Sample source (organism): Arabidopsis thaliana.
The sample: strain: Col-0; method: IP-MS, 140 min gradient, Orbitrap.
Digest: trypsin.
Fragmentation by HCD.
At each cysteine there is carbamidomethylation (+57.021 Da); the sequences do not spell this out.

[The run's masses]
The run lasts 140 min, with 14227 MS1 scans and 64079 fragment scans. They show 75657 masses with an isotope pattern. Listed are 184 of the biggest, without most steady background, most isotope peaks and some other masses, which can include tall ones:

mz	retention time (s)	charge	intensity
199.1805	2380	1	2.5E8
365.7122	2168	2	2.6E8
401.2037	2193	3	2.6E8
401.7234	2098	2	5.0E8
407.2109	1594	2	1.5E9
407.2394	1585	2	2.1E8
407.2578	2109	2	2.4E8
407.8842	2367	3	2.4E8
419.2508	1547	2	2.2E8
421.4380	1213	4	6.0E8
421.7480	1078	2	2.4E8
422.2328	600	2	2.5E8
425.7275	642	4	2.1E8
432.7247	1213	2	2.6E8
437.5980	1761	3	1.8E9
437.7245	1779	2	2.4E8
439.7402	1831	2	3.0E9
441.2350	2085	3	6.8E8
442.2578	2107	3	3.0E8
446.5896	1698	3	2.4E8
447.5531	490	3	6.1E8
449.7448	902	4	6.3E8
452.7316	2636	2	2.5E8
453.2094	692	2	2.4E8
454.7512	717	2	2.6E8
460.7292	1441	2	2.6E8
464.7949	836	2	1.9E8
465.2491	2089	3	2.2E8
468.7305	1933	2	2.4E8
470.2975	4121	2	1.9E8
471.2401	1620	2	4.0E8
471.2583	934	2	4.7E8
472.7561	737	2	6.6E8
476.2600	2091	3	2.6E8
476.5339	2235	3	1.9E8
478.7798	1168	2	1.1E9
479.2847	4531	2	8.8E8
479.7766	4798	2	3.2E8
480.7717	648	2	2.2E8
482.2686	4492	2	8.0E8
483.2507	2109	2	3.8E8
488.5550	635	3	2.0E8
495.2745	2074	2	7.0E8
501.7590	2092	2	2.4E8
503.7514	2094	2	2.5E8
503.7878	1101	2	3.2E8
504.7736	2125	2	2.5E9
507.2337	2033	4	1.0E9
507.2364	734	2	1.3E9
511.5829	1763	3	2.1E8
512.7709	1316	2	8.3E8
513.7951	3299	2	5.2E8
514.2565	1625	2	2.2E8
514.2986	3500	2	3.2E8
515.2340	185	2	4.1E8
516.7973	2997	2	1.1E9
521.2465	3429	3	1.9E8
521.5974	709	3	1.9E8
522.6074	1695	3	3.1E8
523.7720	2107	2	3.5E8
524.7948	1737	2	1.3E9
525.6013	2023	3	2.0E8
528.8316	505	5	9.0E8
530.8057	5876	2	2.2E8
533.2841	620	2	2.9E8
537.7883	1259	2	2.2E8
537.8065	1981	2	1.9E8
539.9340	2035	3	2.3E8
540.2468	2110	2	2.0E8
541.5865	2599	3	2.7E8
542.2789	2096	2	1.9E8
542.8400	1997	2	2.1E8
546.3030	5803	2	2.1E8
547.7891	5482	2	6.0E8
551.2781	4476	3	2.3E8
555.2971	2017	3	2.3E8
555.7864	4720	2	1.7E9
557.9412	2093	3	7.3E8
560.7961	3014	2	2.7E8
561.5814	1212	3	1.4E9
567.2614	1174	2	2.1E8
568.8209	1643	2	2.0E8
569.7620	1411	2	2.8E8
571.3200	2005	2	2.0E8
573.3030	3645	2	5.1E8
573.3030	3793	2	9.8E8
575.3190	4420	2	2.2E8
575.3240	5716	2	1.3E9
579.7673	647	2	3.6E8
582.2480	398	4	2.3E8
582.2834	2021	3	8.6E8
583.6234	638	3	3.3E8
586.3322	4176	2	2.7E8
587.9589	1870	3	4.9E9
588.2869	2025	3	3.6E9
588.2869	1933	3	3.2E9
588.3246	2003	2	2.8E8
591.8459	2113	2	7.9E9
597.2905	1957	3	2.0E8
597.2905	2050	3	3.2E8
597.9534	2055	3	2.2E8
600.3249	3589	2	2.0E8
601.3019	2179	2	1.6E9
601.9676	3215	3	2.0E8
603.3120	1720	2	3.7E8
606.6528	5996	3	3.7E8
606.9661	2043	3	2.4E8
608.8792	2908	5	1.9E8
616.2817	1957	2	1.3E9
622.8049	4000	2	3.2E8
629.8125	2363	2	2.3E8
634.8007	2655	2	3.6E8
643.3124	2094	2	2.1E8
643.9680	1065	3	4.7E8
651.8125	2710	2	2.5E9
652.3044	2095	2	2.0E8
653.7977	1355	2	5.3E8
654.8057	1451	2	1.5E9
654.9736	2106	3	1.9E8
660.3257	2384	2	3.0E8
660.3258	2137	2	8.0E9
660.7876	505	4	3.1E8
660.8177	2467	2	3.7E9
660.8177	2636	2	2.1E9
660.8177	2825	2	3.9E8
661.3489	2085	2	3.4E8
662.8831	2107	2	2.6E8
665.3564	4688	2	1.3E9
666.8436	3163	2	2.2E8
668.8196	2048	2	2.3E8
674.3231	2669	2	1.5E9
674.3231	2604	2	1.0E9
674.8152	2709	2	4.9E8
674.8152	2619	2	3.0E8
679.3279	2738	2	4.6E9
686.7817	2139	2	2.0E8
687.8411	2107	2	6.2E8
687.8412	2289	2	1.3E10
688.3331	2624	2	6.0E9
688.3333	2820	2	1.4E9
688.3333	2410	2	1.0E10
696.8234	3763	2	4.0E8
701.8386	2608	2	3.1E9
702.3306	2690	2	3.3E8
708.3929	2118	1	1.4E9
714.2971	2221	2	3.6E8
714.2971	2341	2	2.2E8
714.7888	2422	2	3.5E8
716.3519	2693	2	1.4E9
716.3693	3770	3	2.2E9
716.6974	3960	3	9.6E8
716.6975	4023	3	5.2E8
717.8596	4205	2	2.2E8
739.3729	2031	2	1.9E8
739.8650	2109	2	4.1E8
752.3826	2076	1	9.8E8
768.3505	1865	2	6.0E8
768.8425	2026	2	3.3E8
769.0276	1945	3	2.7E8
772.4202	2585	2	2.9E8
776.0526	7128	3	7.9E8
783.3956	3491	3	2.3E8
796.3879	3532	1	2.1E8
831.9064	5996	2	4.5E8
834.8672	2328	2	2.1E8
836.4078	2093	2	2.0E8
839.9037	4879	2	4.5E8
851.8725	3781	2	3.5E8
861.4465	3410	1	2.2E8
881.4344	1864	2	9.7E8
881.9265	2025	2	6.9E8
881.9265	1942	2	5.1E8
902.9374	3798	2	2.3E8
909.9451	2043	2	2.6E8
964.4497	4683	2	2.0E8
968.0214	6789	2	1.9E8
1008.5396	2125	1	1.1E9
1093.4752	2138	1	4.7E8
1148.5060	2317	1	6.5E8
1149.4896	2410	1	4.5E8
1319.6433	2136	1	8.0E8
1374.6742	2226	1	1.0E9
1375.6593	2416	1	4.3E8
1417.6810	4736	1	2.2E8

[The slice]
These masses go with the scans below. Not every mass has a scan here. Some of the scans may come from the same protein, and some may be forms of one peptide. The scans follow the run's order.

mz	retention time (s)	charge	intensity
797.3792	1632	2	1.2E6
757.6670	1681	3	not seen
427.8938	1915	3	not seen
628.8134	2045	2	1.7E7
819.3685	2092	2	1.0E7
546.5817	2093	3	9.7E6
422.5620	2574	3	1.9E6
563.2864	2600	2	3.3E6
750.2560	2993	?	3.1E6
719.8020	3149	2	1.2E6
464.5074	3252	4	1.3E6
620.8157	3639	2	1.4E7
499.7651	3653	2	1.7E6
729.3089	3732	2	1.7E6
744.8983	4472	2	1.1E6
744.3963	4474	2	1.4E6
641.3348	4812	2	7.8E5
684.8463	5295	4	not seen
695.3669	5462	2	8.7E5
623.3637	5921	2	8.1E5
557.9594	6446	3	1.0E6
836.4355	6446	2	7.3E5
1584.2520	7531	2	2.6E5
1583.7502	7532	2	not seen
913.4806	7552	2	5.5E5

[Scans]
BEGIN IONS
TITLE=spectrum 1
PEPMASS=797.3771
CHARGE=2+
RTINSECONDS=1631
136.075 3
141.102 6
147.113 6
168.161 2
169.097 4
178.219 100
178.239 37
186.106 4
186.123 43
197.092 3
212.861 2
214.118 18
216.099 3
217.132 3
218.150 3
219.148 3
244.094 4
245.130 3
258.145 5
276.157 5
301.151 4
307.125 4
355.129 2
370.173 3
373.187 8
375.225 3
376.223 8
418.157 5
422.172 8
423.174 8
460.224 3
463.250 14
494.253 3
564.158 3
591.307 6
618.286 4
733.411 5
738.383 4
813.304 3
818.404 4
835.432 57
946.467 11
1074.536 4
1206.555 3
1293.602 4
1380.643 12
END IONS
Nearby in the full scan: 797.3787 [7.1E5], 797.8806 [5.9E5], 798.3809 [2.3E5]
Peak identities: 147.113 -> y_1, 186.123 -> a_2, 197.092 -> b_2-NH3, 214.118 -> b_2, 216.099 -> int. QS, 217.132 -> int. PF-CO, 218.150 -> y_2, 244.094 -> int. DQ, 245.130 -> int. PF, 301.151 -> b_3, 370.173 -> b_4-H2O, 373.187 -> int. QPF, 376.223 -> y_4, 418.157 -> int. SSDQ, 463.250 -> y_5, 591.307 -> y_6, 618.286 -> int. PFQSSA, 738.383 -> y_7, 818.404 -> y_8-NH3, 835.432 -> y_8, 946.467 -> y_9-NH3, 1074.536 -> y_10-NH3, 1293.602 -> y_12, 1380.643 -> y_13
ID: NVSSDQQPFQSSAAK
Est. probability: 99%
From: DNA-directed RNA polymerases IV and V subunit 4 (NRPD4, Q6DBA5)

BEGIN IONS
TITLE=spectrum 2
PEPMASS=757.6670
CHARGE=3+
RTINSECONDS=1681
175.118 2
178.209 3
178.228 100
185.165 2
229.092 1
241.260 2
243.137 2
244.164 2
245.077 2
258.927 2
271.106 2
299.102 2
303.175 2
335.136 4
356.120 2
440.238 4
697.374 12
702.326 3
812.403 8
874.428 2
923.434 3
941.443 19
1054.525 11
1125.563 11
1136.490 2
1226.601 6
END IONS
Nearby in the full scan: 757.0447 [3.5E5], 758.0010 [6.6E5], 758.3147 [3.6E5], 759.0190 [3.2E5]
Peak identities: 175.118 -> y_1, 229.092 -> int. GGN, 299.102 -> b_4-NH3, 303.175 -> y_2, 356.120 -> b_5-NH3, 440.238 -> y_3, 697.374 -> y_6, 812.403 -> y_7, 923.434 -> y_8-H2O, 941.443 -> y_8, 1054.525 -> y_9, 1125.563 -> y_10, 1226.601 -> y_11
ID: SGGNGGEDENQTAIEDGSIHQR
Est. probability: 90%
From: Uncharacterized protein At4g26450 (At4g26450, P0CB21)

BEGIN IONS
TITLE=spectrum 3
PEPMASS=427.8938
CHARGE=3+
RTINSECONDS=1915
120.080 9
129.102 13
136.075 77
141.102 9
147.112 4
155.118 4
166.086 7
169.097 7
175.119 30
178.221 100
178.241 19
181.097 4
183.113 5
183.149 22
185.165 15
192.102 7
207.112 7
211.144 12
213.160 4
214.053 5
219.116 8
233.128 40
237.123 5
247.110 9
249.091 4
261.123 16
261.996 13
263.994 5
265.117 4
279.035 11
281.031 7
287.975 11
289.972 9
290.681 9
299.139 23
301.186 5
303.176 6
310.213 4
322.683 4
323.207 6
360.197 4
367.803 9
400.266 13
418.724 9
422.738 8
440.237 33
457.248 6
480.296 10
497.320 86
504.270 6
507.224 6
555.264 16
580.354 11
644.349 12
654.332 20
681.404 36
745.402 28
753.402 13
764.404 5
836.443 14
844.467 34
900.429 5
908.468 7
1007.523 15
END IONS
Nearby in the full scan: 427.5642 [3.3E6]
Peak identities: 136.075 -> Imm-Y, 175.119 -> y_1, 183.149 -> a_2, 211.144 -> b_2, 290.681 -> y_5-CH4SO++, 322.683 -> y_5++, 323.207 -> int. PPK, 400.266 -> y_3, 480.296 -> y_4-NH3, 497.320 -> y_4, 580.354 -> y_5-CH4SO, 644.349 -> y_5, 681.404 -> y_6-CH4SO, 745.402 -> y_6, 844.467 -> y_7-CH4SO, 908.468 -> y_7, 1007.523 -> y_8-CH4SO
ID: IPYYTM[Oxidation]PPKR
Est. probability: 99%
From: Guanine nucleotide-binding protein-like NSN1 (NSN1, Q9M8Z5)

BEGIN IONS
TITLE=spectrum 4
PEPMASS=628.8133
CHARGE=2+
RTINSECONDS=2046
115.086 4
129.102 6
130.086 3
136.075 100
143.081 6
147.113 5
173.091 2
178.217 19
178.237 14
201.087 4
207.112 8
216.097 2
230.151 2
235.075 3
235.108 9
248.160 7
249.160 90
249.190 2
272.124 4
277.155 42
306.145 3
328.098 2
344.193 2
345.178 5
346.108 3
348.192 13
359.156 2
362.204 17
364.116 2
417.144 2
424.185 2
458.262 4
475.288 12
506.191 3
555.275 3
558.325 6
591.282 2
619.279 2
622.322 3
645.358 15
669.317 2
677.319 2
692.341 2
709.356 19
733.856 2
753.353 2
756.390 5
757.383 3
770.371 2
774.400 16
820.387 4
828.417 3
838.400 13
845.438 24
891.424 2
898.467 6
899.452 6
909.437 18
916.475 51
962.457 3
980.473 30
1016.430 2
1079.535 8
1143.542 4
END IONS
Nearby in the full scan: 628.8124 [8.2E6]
Peak identities: 115.086 -> int. AA-CO, 129.102 -> y_1-H2O, 130.086 -> y_1-NH3, 136.075 -> Imm-Y, 143.081 -> int. AA, 147.113 -> y_1, 173.091 -> int. AE-CO, 201.087 -> int. AE, 207.112 -> int. YA-CO, 216.097 -> int. NT, 230.151 -> y_2-H2O, 235.075 -> int. SM[Oxidation], 235.108 -> int. YA, 248.160 -> y_2, 249.160 -> a_2, 272.124 -> int. AAE, 277.155 -> b_2, 306.145 -> int. YAA, 344.193 -> y_3-H2O, 345.178 -> y_3-NH3, 346.108 -> int. ESM[Oxidation]-H2O, 348.192 -> b_3, 359.156 -> int. AAES, 362.204 -> y_3, 364.116 -> int. ESM[Oxidation], 458.262 -> y_4-NH3, 475.288 -> y_4, 558.325 -> y_5-CH4SO, 622.322 -> y_5, 645.358 -> y_6-CH4SO, 709.356 -> y_6, 774.400 -> y_7-CH4SO, 820.387 -> y_7-H2O, 838.400 -> y_7, 845.438 -> y_8-CH4SO, 891.424 -> y_8-H2O, 909.437 -> y_8, 916.475 -> y_9-CH4SO, 962.457 -> y_9-H2O, 980.473 -> y_9, 1079.535 -> y_10-CH4SO, 1143.542 -> y_10
ID: LYAAESM[Oxidation]LNTK
Est. probability: 99%
From: Guanine nucleotide-binding protein-like NSN1 (NSN1, Q9M8Z5)

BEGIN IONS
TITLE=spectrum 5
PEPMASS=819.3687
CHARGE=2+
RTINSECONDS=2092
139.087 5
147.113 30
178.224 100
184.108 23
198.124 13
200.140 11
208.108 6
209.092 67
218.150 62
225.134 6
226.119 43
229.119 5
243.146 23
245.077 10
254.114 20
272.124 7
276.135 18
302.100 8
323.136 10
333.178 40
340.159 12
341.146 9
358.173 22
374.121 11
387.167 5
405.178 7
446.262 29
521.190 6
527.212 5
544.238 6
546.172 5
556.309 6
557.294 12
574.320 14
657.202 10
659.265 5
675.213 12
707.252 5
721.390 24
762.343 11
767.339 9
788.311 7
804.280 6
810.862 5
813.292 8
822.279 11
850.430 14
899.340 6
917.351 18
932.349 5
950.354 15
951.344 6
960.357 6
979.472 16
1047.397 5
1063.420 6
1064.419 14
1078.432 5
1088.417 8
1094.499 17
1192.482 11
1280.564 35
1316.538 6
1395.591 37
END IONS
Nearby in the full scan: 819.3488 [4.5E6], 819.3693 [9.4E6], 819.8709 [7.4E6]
Peak identities: 147.113 -> y_1, 200.140 -> y_2-H2O, 218.150 -> y_2, 225.134 -> b_2-H2O, 226.119 -> b_2-NH3, 229.119 -> int. ID, 243.146 -> b_2, 245.077 -> int. ED, 276.135 -> int. FQ, 302.100 -> int. DGE, 333.178 -> y_3, 340.159 -> b_3-H2O, 341.146 -> b_3-NH3, 358.173 -> b_3, 374.121 -> int. EDE, 387.167 -> int. EFQ-H2O, 405.178 -> int. EFQ, 446.262 -> y_4, 521.190 -> int. DEEF, 527.212 -> b_5-NH3, 544.238 -> b_5, 556.309 -> y_5-H2O, 557.294 -> y_5-NH3, 574.320 -> y_5, 659.265 -> b_6, 721.390 -> y_6, 762.343 -> y_13++, 788.311 -> b_7, 810.862 -> parent-NH3++, 850.430 -> y_7, 899.340 -> b_8-H2O, 917.351 -> b_8, 979.472 -> y_8, 1047.397 -> b_9-NH3, 1064.419 -> b_9, 1094.499 -> y_9, 1192.482 -> b_10, 1280.564 -> y_11, 1395.591 -> y_12
ID: NKDGEDEEFQIDAK
Est. probability: 99%
From: Guanine nucleotide-binding protein-like NSN1 (NSN1, Q9M8Z5)

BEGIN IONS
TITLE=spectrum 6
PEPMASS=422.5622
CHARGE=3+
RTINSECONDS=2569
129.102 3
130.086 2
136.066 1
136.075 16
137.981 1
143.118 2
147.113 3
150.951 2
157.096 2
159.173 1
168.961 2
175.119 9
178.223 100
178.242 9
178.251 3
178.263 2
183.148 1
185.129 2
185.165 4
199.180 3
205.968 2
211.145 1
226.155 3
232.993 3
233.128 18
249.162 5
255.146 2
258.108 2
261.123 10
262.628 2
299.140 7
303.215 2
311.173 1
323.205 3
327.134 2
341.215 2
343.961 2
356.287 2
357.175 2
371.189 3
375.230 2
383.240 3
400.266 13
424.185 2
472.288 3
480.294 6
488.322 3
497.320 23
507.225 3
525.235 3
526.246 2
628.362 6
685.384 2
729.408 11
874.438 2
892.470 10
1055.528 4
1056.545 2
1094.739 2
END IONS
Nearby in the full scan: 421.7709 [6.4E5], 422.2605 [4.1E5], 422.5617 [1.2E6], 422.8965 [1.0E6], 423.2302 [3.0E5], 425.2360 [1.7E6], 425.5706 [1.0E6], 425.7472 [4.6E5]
Against scan 3, the neutral mass is about 15.99 Da lighter. The peaks in common include scan 3's b_2, y_1, y_3 and y_4. Shifted by that mass: scan 3's y_5 to 628.362, y_6 to 729.408, y_7 to 892.470.
Peak identities: 136.075 -> Imm-Y, 175.119 -> y_1, 183.148 -> a_2, 211.145 -> b_2, 249.162 -> y_4++, 303.215 -> y_2, 323.205 -> int. PPK, 383.240 -> y_3-NH3, 400.266 -> y_3, 424.185 -> int. PYY, 480.294 -> y_4-NH3, 497.320 -> y_4, 525.235 -> int. PYYT, 628.362 -> y_5, 729.408 -> y_6, 892.470 -> y_7, 1055.528 -> y_8
ID: IPYYTMPPKR
Est. probability: 99%
From: Guanine nucleotide-binding protein-like NSN1 (NSN1, Q9M8Z5)

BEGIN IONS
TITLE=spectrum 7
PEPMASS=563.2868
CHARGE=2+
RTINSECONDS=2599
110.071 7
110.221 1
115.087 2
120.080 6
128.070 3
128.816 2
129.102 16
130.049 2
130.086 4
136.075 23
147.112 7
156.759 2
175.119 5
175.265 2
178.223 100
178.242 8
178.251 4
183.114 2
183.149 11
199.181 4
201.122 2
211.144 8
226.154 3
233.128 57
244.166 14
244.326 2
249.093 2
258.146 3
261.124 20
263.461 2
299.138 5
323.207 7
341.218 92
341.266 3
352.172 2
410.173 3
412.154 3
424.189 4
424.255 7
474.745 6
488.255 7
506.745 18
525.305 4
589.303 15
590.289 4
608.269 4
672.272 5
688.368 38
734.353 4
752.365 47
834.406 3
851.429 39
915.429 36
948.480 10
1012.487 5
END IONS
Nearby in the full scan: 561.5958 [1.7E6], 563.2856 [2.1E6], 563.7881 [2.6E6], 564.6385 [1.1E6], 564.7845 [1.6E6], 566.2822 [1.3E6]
Compared with scan 3, the neutral mass is about 156.10 Da lighter. The peaks in common include scan 3's b_2. Moved by the same mass: that scan's y_3 to 244.166 (y_2 here), y_4 to 341.218 (y_3 here), y_5 to 488.255 (y_4 here), y_6 to 589.303 (y_5 here), y_7 to 752.365 (y_6 here).
Peak identities: 129.102 -> y_1-H2O, 130.086 -> y_1-NH3, 136.075 -> Imm-Y, 147.112 -> y_1, 183.149 -> a_2, 211.144 -> b_2, 226.154 -> y_2-H2O, 233.128 -> int. PY-CO, 244.166 -> y_2, 249.093 -> int. TM[Oxidation], 261.124 -> int. PY, 323.207 -> y_3-H2O, 341.218 -> y_3, 412.154 -> int. YTM[Oxidation], 424.189 -> int. PYY, 424.255 -> y_4-CH4SO, 474.745 -> y_8-CH4SO++, 488.255 -> y_4, 506.745 -> y_8++, 525.305 -> y_5-CH4SO, 589.303 -> y_5, 672.272 -> int. PYYTM[Oxidation], 688.368 -> y_6-CH4SO, 734.353 -> y_6-H2O, 752.365 -> y_6, 851.429 -> y_7-CH4SO, 915.429 -> y_7, 948.480 -> y_8-CH4SO, 1012.487 -> y_8
ID: IPYYTM[Oxidation]PPK
Est. probability: 99%
From: Guanine nucleotide-binding protein-like NSN1 (NSN1, Q9M8Z5)

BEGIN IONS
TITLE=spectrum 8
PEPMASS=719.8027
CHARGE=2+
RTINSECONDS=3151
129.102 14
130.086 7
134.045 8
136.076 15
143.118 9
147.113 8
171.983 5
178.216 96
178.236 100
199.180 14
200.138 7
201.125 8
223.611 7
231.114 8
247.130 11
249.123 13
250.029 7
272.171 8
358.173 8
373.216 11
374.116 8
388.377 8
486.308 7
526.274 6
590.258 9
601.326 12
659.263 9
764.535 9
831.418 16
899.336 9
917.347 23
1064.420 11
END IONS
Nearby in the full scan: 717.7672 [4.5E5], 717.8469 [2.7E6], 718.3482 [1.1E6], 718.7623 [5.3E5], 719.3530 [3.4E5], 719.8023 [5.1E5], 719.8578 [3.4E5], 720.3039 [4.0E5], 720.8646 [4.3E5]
Relative to scan 5, the neutral mass is about 199.13 Da lighter. Recurring here: scan 5's b_3, b_6, b_8 and b_9. Moved by the same mass: that scan's y_3 to 134.045 (y_1 here), y_4 to 247.130 (y_2 here).
Peak identities: 134.045 -> y_1, 247.130 -> y_2, 358.173 -> b_3, 659.263 -> b_6, 899.336 -> b_8-H2O, 917.347 -> b_8, 1064.420 -> b_9
ID: NKDGEDEEFQID
Est. probability: 99%
From: Guanine nucleotide-binding protein-like NSN1 (NSN1, Q9M8Z5)

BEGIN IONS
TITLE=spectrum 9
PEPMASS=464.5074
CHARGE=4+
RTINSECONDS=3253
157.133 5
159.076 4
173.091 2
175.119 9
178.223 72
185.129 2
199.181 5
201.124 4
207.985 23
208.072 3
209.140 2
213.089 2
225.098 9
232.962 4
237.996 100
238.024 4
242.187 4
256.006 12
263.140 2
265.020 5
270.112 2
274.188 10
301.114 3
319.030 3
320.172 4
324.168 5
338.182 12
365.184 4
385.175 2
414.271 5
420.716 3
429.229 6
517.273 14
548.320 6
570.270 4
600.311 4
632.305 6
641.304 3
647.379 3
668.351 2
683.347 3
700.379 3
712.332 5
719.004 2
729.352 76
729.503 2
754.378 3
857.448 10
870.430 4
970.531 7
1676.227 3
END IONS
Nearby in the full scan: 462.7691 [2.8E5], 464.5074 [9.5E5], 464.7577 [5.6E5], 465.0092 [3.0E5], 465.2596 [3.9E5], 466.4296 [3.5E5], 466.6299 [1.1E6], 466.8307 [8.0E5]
Peak identities: 175.119 -> y_1, 201.124 -> b_2, 274.188 -> y_2, 320.172 -> b_3-H2O, 324.168 -> int. SHV, 338.182 -> b_3, 365.184 -> y_6++, 420.716 -> y_7-NH3++, 429.229 -> y_7++, 517.273 -> y_4, 600.311 -> b_5, 632.305 -> y_5, 683.347 -> b_6-H2O, 712.332 -> y_6-NH3, 729.352 -> y_6, 857.448 -> y_7, 970.531 -> y_8
ID: LSHVYTAILKPDNEVR
Est. probability: 99%
From: Calnexin homolog 1 (CNX1, P29402)

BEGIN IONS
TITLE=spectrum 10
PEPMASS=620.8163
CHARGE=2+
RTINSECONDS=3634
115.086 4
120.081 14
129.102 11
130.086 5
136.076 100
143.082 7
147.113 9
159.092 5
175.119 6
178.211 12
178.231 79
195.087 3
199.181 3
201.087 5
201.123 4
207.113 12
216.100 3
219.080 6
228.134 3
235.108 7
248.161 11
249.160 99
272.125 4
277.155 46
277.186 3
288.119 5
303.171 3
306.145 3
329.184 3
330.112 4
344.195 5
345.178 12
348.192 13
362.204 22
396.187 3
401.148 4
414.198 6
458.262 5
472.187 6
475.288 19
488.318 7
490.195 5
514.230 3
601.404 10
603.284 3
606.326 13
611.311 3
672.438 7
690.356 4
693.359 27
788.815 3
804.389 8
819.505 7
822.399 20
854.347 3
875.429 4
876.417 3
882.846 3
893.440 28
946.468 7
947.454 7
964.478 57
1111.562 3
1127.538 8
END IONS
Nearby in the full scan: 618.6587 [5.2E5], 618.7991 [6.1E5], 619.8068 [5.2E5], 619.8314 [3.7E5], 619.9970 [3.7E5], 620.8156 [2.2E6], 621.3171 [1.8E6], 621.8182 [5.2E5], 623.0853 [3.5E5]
Against scan 4, this peptide measures about 15.99 Da lighter. Shared peaks include scan 4's b_2, b_3, y_1, y_2, y_3 and y_4. Shifted by that mass: scan 4's y_5 to 606.326, y_6 to 693.359, y_7 to 822.399, y_8 to 893.440, y_9 to 964.478.
Peak identities: 115.086 -> int. AA-CO, 129.102 -> y_1-H2O, 130.086 -> y_1-NH3, 136.076 -> Imm-Y, 143.082 -> int. AA, 147.113 -> y_1, 201.087 -> int. AE, 207.113 -> int. YA-CO, 216.100 -> int. NT, 219.080 -> int. SM, 228.134 -> int. LN, 235.108 -> int. YA, 248.161 -> y_2, 249.160 -> a_2, 272.125 -> int. AAE, 277.155 -> b_2, 288.119 -> int. AES, 306.145 -> int. YAA, 329.184 -> int. LNT, 344.195 -> y_3-H2O, 345.178 -> y_3-NH3, 348.192 -> b_3, 362.204 -> y_3, 458.262 -> y_4-NH3, 475.288 -> y_4, 606.326 -> y_5, 693.359 -> y_6, 804.389 -> y_7-H2O, 822.399 -> y_7, 875.429 -> y_8-H2O, 876.417 -> y_8-NH3, 893.440 -> y_8, 946.468 -> y_9-H2O, 947.454 -> y_9-NH3, 964.478 -> y_9, 1127.538 -> y_10
ID: LYAAESMLNTK
Est. probability: 99%
From: Guanine nucleotide-binding protein-like NSN1 (NSN1, Q9M8Z5)

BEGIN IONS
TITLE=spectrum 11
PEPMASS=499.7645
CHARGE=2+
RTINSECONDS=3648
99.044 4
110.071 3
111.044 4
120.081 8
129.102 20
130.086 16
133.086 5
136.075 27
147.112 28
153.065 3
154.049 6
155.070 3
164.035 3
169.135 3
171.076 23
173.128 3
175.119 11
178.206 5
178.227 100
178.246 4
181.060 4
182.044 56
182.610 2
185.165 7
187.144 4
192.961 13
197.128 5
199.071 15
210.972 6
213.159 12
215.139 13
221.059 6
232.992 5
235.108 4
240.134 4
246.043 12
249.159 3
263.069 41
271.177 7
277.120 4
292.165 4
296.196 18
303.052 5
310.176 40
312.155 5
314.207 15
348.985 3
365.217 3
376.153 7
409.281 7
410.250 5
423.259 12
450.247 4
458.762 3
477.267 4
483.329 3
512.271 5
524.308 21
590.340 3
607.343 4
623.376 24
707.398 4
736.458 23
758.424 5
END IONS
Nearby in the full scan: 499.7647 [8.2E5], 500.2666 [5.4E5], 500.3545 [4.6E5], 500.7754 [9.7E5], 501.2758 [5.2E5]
Peak identities: 129.102 -> y_1-H2O, 130.086 -> y_1-NH3, 136.075 -> Imm-Y, 147.112 -> y_1, 199.071 -> b_2-CH4SO, 263.069 -> b_2, 292.165 -> y_2-H2O, 296.196 -> int. LVT-H2O, 310.176 -> y_2, 312.155 -> b_3-CH4SO, 314.207 -> int. LVT, 376.153 -> b_3, 423.259 -> y_3, 477.267 -> int. VTLY, 512.271 -> b_5-CH4SO, 524.308 -> y_4, 623.376 -> y_5, 736.458 -> y_6
ID: DM[Oxidation]LVTLYK
Est. probability: 99%
From: Guanine nucleotide-binding protein-like NSN1 (NSN1, Q9M8Z5)

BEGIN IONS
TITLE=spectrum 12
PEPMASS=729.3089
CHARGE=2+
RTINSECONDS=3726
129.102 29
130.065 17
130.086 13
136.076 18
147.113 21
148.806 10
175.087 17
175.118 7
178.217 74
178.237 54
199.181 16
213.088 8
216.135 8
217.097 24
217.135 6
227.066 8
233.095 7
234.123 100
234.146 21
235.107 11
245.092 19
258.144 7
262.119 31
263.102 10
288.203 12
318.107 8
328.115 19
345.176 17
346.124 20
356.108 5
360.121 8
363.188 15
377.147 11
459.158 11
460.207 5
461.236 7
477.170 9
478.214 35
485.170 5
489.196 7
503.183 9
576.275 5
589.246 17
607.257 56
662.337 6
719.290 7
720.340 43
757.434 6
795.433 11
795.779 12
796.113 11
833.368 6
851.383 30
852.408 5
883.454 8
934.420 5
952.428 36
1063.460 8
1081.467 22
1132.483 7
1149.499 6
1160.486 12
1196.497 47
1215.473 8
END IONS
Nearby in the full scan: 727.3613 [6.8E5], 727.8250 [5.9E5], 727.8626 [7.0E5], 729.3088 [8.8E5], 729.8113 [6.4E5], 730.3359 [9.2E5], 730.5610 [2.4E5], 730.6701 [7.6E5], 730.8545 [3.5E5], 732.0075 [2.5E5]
Peak identities: 129.102 -> y_1-H2O, 130.086 -> y_1-NH3, 147.113 -> y_1, 216.135 -> y_2-H2O, 233.095 -> int. TM, 234.123 -> a_2, 234.146 -> y_2, 235.107 -> int. FD-CO, 245.092 -> b_2-NH3, 262.119 -> b_2, 263.102 -> int. FD, 328.115 -> int. DET-H2O, 345.176 -> y_3-H2O, 346.124 -> int. DET, 360.121 -> b_3-NH3, 363.188 -> y_3, 377.147 -> b_3, 460.207 -> y_4-H2O, 478.214 -> y_4, 589.246 -> y_5-H2O, 607.257 -> y_5, 720.340 -> y_6, 833.368 -> y_7-H2O, 851.383 -> y_7, 934.420 -> y_8-H2O, 952.428 -> y_8, 1063.460 -> y_9-H2O, 1081.467 -> y_9, 1196.497 -> y_10
ID: NFDETMIEDESK
Est. probability: 99%
From: Guanine nucleotide-binding protein-like NSN1 (NSN1, Q9M8Z5)

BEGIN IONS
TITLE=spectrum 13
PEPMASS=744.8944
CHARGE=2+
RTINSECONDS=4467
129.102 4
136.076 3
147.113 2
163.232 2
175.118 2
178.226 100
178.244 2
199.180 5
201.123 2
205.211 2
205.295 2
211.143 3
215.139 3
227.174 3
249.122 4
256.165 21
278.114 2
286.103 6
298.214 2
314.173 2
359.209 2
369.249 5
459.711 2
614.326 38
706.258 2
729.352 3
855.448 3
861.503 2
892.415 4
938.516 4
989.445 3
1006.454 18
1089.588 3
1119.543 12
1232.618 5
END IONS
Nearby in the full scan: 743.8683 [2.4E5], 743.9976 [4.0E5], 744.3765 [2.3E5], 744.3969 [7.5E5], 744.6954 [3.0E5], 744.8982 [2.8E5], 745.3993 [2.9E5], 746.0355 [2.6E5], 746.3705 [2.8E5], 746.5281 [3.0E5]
Peak identities: 136.076 -> Imm-Y, 175.118 -> y_1, 199.180 -> int. IL-CO, 227.174 -> int. IL, 256.165 -> b_3, 278.114 -> int. NY, 298.214 -> int. AIL, 369.249 -> b_4, 614.326 -> y_6, 729.352 -> y_7, 892.415 -> y_8, 1006.454 -> y_9, 1119.543 -> y_10, 1232.618 -> y_11
ID: AAILINYDPTGPSR picked at isotope +1
Est. probability: 99%
From: Profilin family protein (C24_LOCUS18555, A0A5S9XTY5)

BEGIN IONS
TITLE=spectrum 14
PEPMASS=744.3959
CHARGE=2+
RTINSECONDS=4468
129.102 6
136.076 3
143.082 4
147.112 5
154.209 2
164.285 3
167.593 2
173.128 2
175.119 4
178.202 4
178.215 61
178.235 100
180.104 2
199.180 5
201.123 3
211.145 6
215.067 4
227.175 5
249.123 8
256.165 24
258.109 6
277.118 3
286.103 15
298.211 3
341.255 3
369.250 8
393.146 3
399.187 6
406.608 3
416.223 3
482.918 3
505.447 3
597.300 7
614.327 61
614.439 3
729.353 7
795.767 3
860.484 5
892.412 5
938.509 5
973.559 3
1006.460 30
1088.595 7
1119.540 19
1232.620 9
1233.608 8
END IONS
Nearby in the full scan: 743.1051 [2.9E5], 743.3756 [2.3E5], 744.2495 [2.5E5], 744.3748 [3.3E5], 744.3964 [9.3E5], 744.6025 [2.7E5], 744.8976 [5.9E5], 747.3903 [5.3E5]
Peak identities: 136.076 -> Imm-Y, 143.082 -> b_2, 175.119 -> y_1, 256.165 -> b_3, 298.211 -> int. AIL, 341.255 -> a_4, 369.250 -> b_4, 416.223 -> y_4, 597.300 -> y_6-NH3, 614.327 -> y_6, 729.353 -> y_7, 892.412 -> y_8, 1006.460 -> y_9, 1119.540 -> y_10, 1232.620 -> y_11
ID: AAILINYDPTGPSR
Est. probability: 99%
From: Profilin family protein (C24_LOCUS18555, A0A5S9XTY5)

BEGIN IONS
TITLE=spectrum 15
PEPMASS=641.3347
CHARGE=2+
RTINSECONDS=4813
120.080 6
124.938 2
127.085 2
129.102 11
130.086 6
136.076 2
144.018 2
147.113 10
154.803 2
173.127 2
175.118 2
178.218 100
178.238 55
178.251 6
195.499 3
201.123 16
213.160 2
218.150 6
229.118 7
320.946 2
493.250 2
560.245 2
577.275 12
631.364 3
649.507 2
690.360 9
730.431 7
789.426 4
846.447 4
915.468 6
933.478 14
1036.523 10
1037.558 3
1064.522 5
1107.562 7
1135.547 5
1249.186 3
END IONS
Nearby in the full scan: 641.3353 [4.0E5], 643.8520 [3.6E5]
Peak identities: 120.080 -> Imm-F, 129.102 -> y_1-H2O, 130.086 -> y_1-NH3, 147.113 -> y_1, 201.123 -> y_2-NH3, 218.150 -> y_2, 493.250 -> y_5, 560.245 -> b_5-NH3, 577.275 -> b_5, 690.360 -> b_6, 789.426 -> b_7, 846.447 -> b_8, 915.468 -> b_9-H2O, 933.478 -> b_9, 1036.523 -> a_10, 1064.522 -> b_10, 1107.562 -> y_11-H2O, 1135.547 -> b_11
ID: RSFADIVGSMAK
Est. probability: 99%
From: hypothetical protein (AT9943_LOCUS5034, A0A7G2E565)

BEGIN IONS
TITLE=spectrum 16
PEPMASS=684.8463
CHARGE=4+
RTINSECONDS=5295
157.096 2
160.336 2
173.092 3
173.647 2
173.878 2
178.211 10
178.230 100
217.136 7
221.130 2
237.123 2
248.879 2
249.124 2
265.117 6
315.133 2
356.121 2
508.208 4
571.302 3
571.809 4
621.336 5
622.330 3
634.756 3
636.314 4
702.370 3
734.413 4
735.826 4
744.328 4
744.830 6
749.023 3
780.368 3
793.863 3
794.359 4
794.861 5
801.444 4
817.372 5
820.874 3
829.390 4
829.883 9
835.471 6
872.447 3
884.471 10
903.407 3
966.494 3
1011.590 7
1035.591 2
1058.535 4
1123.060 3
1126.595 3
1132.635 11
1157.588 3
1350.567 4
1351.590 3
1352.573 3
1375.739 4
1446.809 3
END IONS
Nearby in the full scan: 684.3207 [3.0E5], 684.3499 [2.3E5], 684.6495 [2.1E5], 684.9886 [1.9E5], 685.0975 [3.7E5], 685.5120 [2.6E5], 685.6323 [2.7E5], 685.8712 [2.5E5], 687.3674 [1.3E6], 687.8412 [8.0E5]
Peak identities: 157.096 -> b_2, 621.336 -> y_5, 734.413 -> y_6, 793.863 -> b_15-H2O++, 794.359 -> b_15-NH3++, 794.861 -> b_15-NH3++ isotope, 835.471 -> y_7, 884.471 -> y_16++, 1035.591 -> y_9, 1058.535 -> b_20++, 1123.060 -> y_20++, 1132.635 -> y_10, 1375.739 -> y_12, 1446.809 -> y_13
ID: GVYTAAENYPSHADKPSITLVEAFR
Est. probability: 90%
From: Coatomer subunit beta'-3 (At3g15980, Q8L828)

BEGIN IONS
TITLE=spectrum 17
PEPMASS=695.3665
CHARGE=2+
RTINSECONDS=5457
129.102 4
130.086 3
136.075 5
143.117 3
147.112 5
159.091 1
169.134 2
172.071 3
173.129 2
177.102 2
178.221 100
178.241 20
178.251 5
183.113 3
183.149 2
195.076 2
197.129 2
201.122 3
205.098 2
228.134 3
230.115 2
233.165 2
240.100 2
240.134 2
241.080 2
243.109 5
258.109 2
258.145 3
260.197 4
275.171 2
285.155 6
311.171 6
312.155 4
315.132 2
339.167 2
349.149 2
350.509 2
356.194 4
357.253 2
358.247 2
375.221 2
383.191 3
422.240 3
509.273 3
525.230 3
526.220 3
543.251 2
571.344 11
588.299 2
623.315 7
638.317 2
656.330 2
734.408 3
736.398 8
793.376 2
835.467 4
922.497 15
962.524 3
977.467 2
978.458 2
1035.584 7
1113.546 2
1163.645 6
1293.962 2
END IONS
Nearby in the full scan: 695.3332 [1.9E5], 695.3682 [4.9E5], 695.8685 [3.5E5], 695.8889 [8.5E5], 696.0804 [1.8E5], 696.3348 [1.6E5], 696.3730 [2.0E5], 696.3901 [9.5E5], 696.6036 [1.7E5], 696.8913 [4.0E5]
Peak identities: 129.102 -> y_1-H2O, 130.086 -> y_1-NH3, 136.075 -> Imm-Y, 147.112 -> y_1, 230.115 -> a_2, 240.100 -> b_2-H2O, 241.080 -> b_2-NH3, 258.109 -> b_2, 260.197 -> y_2, 315.132 -> b_3, 375.221 -> y_3, 525.230 -> b_5-H2O, 526.220 -> b_5-NH3, 543.251 -> b_5, 571.344 -> y_5, 638.317 -> b_6-H2O, 656.330 -> b_6, 734.408 -> y_6, 962.524 -> y_8
ID: QEGIDIYPVDLK
Est. probability: 99%
From: Profilin family protein (C24_LOCUS18555, A0A5S9XTY5)
Further peaks fit a co-eluting peptide: INGALSVINSFQK, charge 2, m/z 695.89; its peaks: 228.134 -> b_2, 275.171 -> y_2, 285.155 -> b_3, 356.194 -> b_4, 422.240 -> y_3, 509.273 -> y_4, 623.315 -> y_5, 736.398 -> y_6, 835.467 -> y_7, 922.497 -> y_8, 1035.584 -> y_9, 1163.645 -> y_11

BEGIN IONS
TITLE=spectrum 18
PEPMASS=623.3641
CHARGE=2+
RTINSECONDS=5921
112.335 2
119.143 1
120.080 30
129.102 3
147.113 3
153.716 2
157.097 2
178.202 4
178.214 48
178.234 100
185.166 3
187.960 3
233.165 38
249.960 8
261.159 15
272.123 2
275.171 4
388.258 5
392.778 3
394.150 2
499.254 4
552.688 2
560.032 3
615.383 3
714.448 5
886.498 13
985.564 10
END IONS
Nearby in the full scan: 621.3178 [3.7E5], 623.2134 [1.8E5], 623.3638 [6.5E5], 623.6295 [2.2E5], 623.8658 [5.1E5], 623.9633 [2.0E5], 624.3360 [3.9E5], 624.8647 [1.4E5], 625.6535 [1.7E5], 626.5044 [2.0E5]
Peak identities: 120.080 -> Imm-F, 129.102 -> y_1-H2O, 147.113 -> y_1, 233.165 -> a_2, 261.159 -> b_2, 272.123 -> int. VGD, 275.171 -> y_2, 388.258 -> y_3, 615.383 -> y_5, 714.448 -> y_6, 886.498 -> y_8, 985.564 -> y_9
ID: FLVGDVNLLQK
Est. probability: 99%
From: SWI/SNF complex subunit SWI3A (SWI3A, Q8W475)

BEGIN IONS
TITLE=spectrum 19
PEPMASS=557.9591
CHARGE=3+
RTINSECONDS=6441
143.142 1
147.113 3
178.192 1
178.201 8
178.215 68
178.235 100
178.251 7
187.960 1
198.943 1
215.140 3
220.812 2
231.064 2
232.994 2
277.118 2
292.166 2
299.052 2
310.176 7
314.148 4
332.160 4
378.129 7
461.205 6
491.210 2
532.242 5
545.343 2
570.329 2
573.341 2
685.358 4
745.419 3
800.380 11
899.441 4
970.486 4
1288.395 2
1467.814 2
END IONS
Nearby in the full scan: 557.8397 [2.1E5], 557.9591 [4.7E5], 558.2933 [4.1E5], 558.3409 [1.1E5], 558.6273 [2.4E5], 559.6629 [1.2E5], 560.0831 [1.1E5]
Peak identities: 147.113 -> y_1, 292.166 -> y_2-H2O, 310.176 -> y_2, 545.343 -> a_5, 570.329 -> y_4, 573.341 -> b_5, 685.358 -> y_5, 800.380 -> y_6, 899.441 -> y_7, 970.486 -> y_8
ID: KIPSFEAVDDFLYK
Est. probability: 90%
From: Guanine nucleotide-binding protein-like NSN1 (NSN1, Q9M8Z5)

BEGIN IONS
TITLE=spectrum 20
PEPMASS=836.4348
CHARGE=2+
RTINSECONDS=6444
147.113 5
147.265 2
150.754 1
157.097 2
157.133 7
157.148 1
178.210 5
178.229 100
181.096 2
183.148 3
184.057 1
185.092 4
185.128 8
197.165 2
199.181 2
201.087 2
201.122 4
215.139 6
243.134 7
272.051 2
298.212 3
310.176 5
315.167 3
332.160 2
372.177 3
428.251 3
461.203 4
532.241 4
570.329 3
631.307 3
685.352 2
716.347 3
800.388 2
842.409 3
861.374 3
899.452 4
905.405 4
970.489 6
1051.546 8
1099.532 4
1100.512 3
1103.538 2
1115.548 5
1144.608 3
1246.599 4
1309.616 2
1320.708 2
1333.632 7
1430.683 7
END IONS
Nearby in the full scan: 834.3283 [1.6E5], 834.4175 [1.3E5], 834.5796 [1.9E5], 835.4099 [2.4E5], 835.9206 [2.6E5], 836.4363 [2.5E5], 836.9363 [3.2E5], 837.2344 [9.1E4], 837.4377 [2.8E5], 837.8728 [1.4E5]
Same neutral mass as scan 19, in a different charge state and at about the same time. The peaks in common include scan 19's y_1, y_2, y_4, y_5, y_6, y_7 and y_8.
Peak identities: 147.113 -> y_1, 310.176 -> y_2, 570.329 -> y_4, 685.352 -> y_5, 800.388 -> y_6, 899.452 -> y_7, 970.489 -> y_8, 1099.532 -> y_9, 1246.599 -> y_10, 1333.632 -> y_11, 1430.683 -> y_12
ID: KIPSFEAVDDFLYK
Est. probability: 99%
From: Guanine nucleotide-binding protein-like NSN1 (NSN1, Q9M8Z5)

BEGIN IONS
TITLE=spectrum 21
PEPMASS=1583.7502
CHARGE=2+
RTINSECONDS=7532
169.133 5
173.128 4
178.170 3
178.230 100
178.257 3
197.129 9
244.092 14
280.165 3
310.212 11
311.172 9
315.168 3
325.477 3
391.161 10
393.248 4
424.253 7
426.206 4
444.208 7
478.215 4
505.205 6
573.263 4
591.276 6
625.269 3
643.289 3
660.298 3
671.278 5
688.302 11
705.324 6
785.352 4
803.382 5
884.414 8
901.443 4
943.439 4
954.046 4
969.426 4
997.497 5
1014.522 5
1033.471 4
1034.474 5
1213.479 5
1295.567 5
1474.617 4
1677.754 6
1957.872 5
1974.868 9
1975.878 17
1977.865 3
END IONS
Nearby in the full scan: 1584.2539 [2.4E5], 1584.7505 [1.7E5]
Peak identities: 173.128 -> a_2, 310.212 -> int. PVI, 311.172 -> int. NPV, 315.168 -> b_3, 391.161 -> int. NEF, 424.253 -> int. NPVI, 426.206 -> b_4-H2O, 444.208 -> b_4, 478.215 -> y_4, 505.205 -> int. NEFN, 573.263 -> b_5-H2O, 591.276 -> b_5, 688.302 -> b_6-NH3, 705.324 -> b_6, 785.352 -> b_7-NH3, 803.382 -> y_7-CH4SO, 884.414 -> b_8-NH3, 901.443 -> b_8, 997.497 -> b_9-NH3, 1014.522 -> b_9, 1033.471 -> y_9-CH4SO, 1034.474 -> y_9-CH4SO isotope, 1295.567 -> y_11-CH4SO
ID: TVNEFNPVIIPSNGPLNFDETM[Oxidation]IEDESK picked at isotope +1
Est. probability: 85%
From: Guanine nucleotide-binding protein-like NSN1 (NSN1, Q9M8Z5)

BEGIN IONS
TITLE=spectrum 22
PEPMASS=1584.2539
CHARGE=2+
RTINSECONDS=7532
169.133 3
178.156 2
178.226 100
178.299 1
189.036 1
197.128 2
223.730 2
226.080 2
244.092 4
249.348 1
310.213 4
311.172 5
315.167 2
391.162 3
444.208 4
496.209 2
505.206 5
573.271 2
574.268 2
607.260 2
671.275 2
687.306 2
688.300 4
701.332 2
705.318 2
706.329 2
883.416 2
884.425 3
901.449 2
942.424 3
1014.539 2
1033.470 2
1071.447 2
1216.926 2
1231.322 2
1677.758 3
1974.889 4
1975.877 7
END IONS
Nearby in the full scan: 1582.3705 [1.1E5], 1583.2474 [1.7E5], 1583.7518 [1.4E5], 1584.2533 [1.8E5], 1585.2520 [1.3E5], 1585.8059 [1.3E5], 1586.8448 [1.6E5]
Peak identities: 315.167 -> b_3, 444.208 -> b_4, 573.271 -> b_5-H2O, 607.260 -> y_5, 687.306 -> b_6-H2O, 688.300 -> b_6-NH3, 705.318 -> b_6, 883.416 -> b_8-H2O, 884.425 -> b_8-NH3, 901.449 -> b_8, 1014.539 -> b_9, 1033.470 -> y_9-CH4SO, 1974.889 -> y_18-CH4SO, 1975.877 -> y_18-CH4SO isotope
ID: TVNEFNPVIIPSNGPLNFDETM[Oxidation]IEDESK picked at isotope +2
Est. probability: 60%
From: Guanine nucleotide-binding protein-like NSN1 (NSN1, Q9M8Z5), if the peptide is right

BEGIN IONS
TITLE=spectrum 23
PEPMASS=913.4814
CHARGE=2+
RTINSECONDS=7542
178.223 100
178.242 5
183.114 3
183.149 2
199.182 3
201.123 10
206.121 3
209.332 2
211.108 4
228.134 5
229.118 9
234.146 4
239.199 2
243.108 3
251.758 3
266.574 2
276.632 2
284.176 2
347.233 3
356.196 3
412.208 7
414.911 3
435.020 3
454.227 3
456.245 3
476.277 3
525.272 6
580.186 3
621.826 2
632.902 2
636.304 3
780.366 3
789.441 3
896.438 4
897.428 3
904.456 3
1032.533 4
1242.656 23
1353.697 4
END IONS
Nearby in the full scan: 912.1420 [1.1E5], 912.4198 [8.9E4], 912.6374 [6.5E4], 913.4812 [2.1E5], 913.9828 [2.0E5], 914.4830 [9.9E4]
Peak identities: 201.123 -> a_2, 211.108 -> b_2-H2O, 229.118 -> b_2, 234.146 -> y_2, 347.233 -> y_3, 356.196 -> int. INQ, 456.245 -> b_4, 476.277 -> y_4, 621.826 -> y_11++, 789.441 -> y_7, 904.456 -> y_8, 1032.533 -> y_9, 1242.656 -> y_11, 1353.697 -> y_12-NH3
ID: EVINQPLQDALEELSK
Est. probability: 99%
From: DNA-directed RNA polymerases IV and V subunit 4 (NRPD4, Q6DBA5)

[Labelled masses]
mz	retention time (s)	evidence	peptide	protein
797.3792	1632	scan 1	NVSSDQQPFQSSAAK	NRPD4
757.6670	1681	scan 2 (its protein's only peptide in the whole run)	SGGNGGEDENQTAIEDGSIHQR	At4g26450 (rests on one peptide)
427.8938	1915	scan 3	IPYYTM[Oxidation]PPKR	NSN1
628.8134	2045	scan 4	LYAAESM[Oxidation]LNTK	NSN1
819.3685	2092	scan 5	NKDGEDEEFQIDAK	NSN1
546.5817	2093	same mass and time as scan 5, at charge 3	NKDGEDEEFQIDAK	NSN1
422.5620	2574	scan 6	IPYYTMPPKR	NSN1
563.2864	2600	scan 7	IPYYTM[Oxidation]PPK	NSN1
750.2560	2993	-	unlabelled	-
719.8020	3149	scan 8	NKDGEDEEFQID	NSN1
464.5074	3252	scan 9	LSHVYTAILKPDNEVR	CNX1
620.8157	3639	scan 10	LYAAESMLNTK	NSN1
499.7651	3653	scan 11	DM[Oxidation]LVTLYK	NSN1
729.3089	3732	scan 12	NFDETMIEDESK	NSN1
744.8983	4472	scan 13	AAILINYDPTGPSR picked at isotope +1	Profilin family protein (A0A5S9XTY5)
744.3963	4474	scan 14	AAILINYDPTGPSR	Profilin family protein (A0A5S9XTY5)
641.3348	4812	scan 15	RSFADIVGSMAK	hypothetical protein (A0A7G2E565)
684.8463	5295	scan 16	GVYTAAENYPSHADKPSITLVEAFR	At3g15980
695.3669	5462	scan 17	QEGIDIYPVDLK	Profilin family protein (A0A5S9XTY5)
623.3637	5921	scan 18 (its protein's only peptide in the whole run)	FLVGDVNLLQK	SWI3A (rests on one peptide)
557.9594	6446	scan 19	KIPSFEAVDDFLYK	NSN1
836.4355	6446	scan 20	KIPSFEAVDDFLYK	NSN1
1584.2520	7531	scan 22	TVNEFNPVIIPSNGPLNFDETM[Oxidation]IEDESK picked at isotope +2 (uncertain)	NSN1, if the peptide is right
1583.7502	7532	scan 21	TVNEFNPVIIPSNGPLNFDETM[Oxidation]IEDESK picked at isotope +1	NSN1
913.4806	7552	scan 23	EVINQPLQDALEELSK	NRPD4

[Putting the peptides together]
- Scans 1 and 23: 2 peptides of DNA-directed RNA polymerases IV and V subunit 4 (NRPD4, Q6DBA5). These scans cover residues 48-62 and 185-200 of its 205 residues.
- Scans 3, 4, 5, 6, 7, 8, 10, 11, 12, 19, 20 and 21: 9 peptides of Guanine nucleotide-binding protein-like NSN1 (NSN1, Q9M8Z5). These scans cover residues 348-368, 400-409, 445-472, 513-523 and 559-572 of its 582 residues. Scan 22 may belong here too.
- Scans 13, 14 and 17: 2 peptides of Profilin family protein (C24_LOCUS18555, A0A5S9XTY5). These scans cover residues 28-41 and 49-60 of its 148 residues.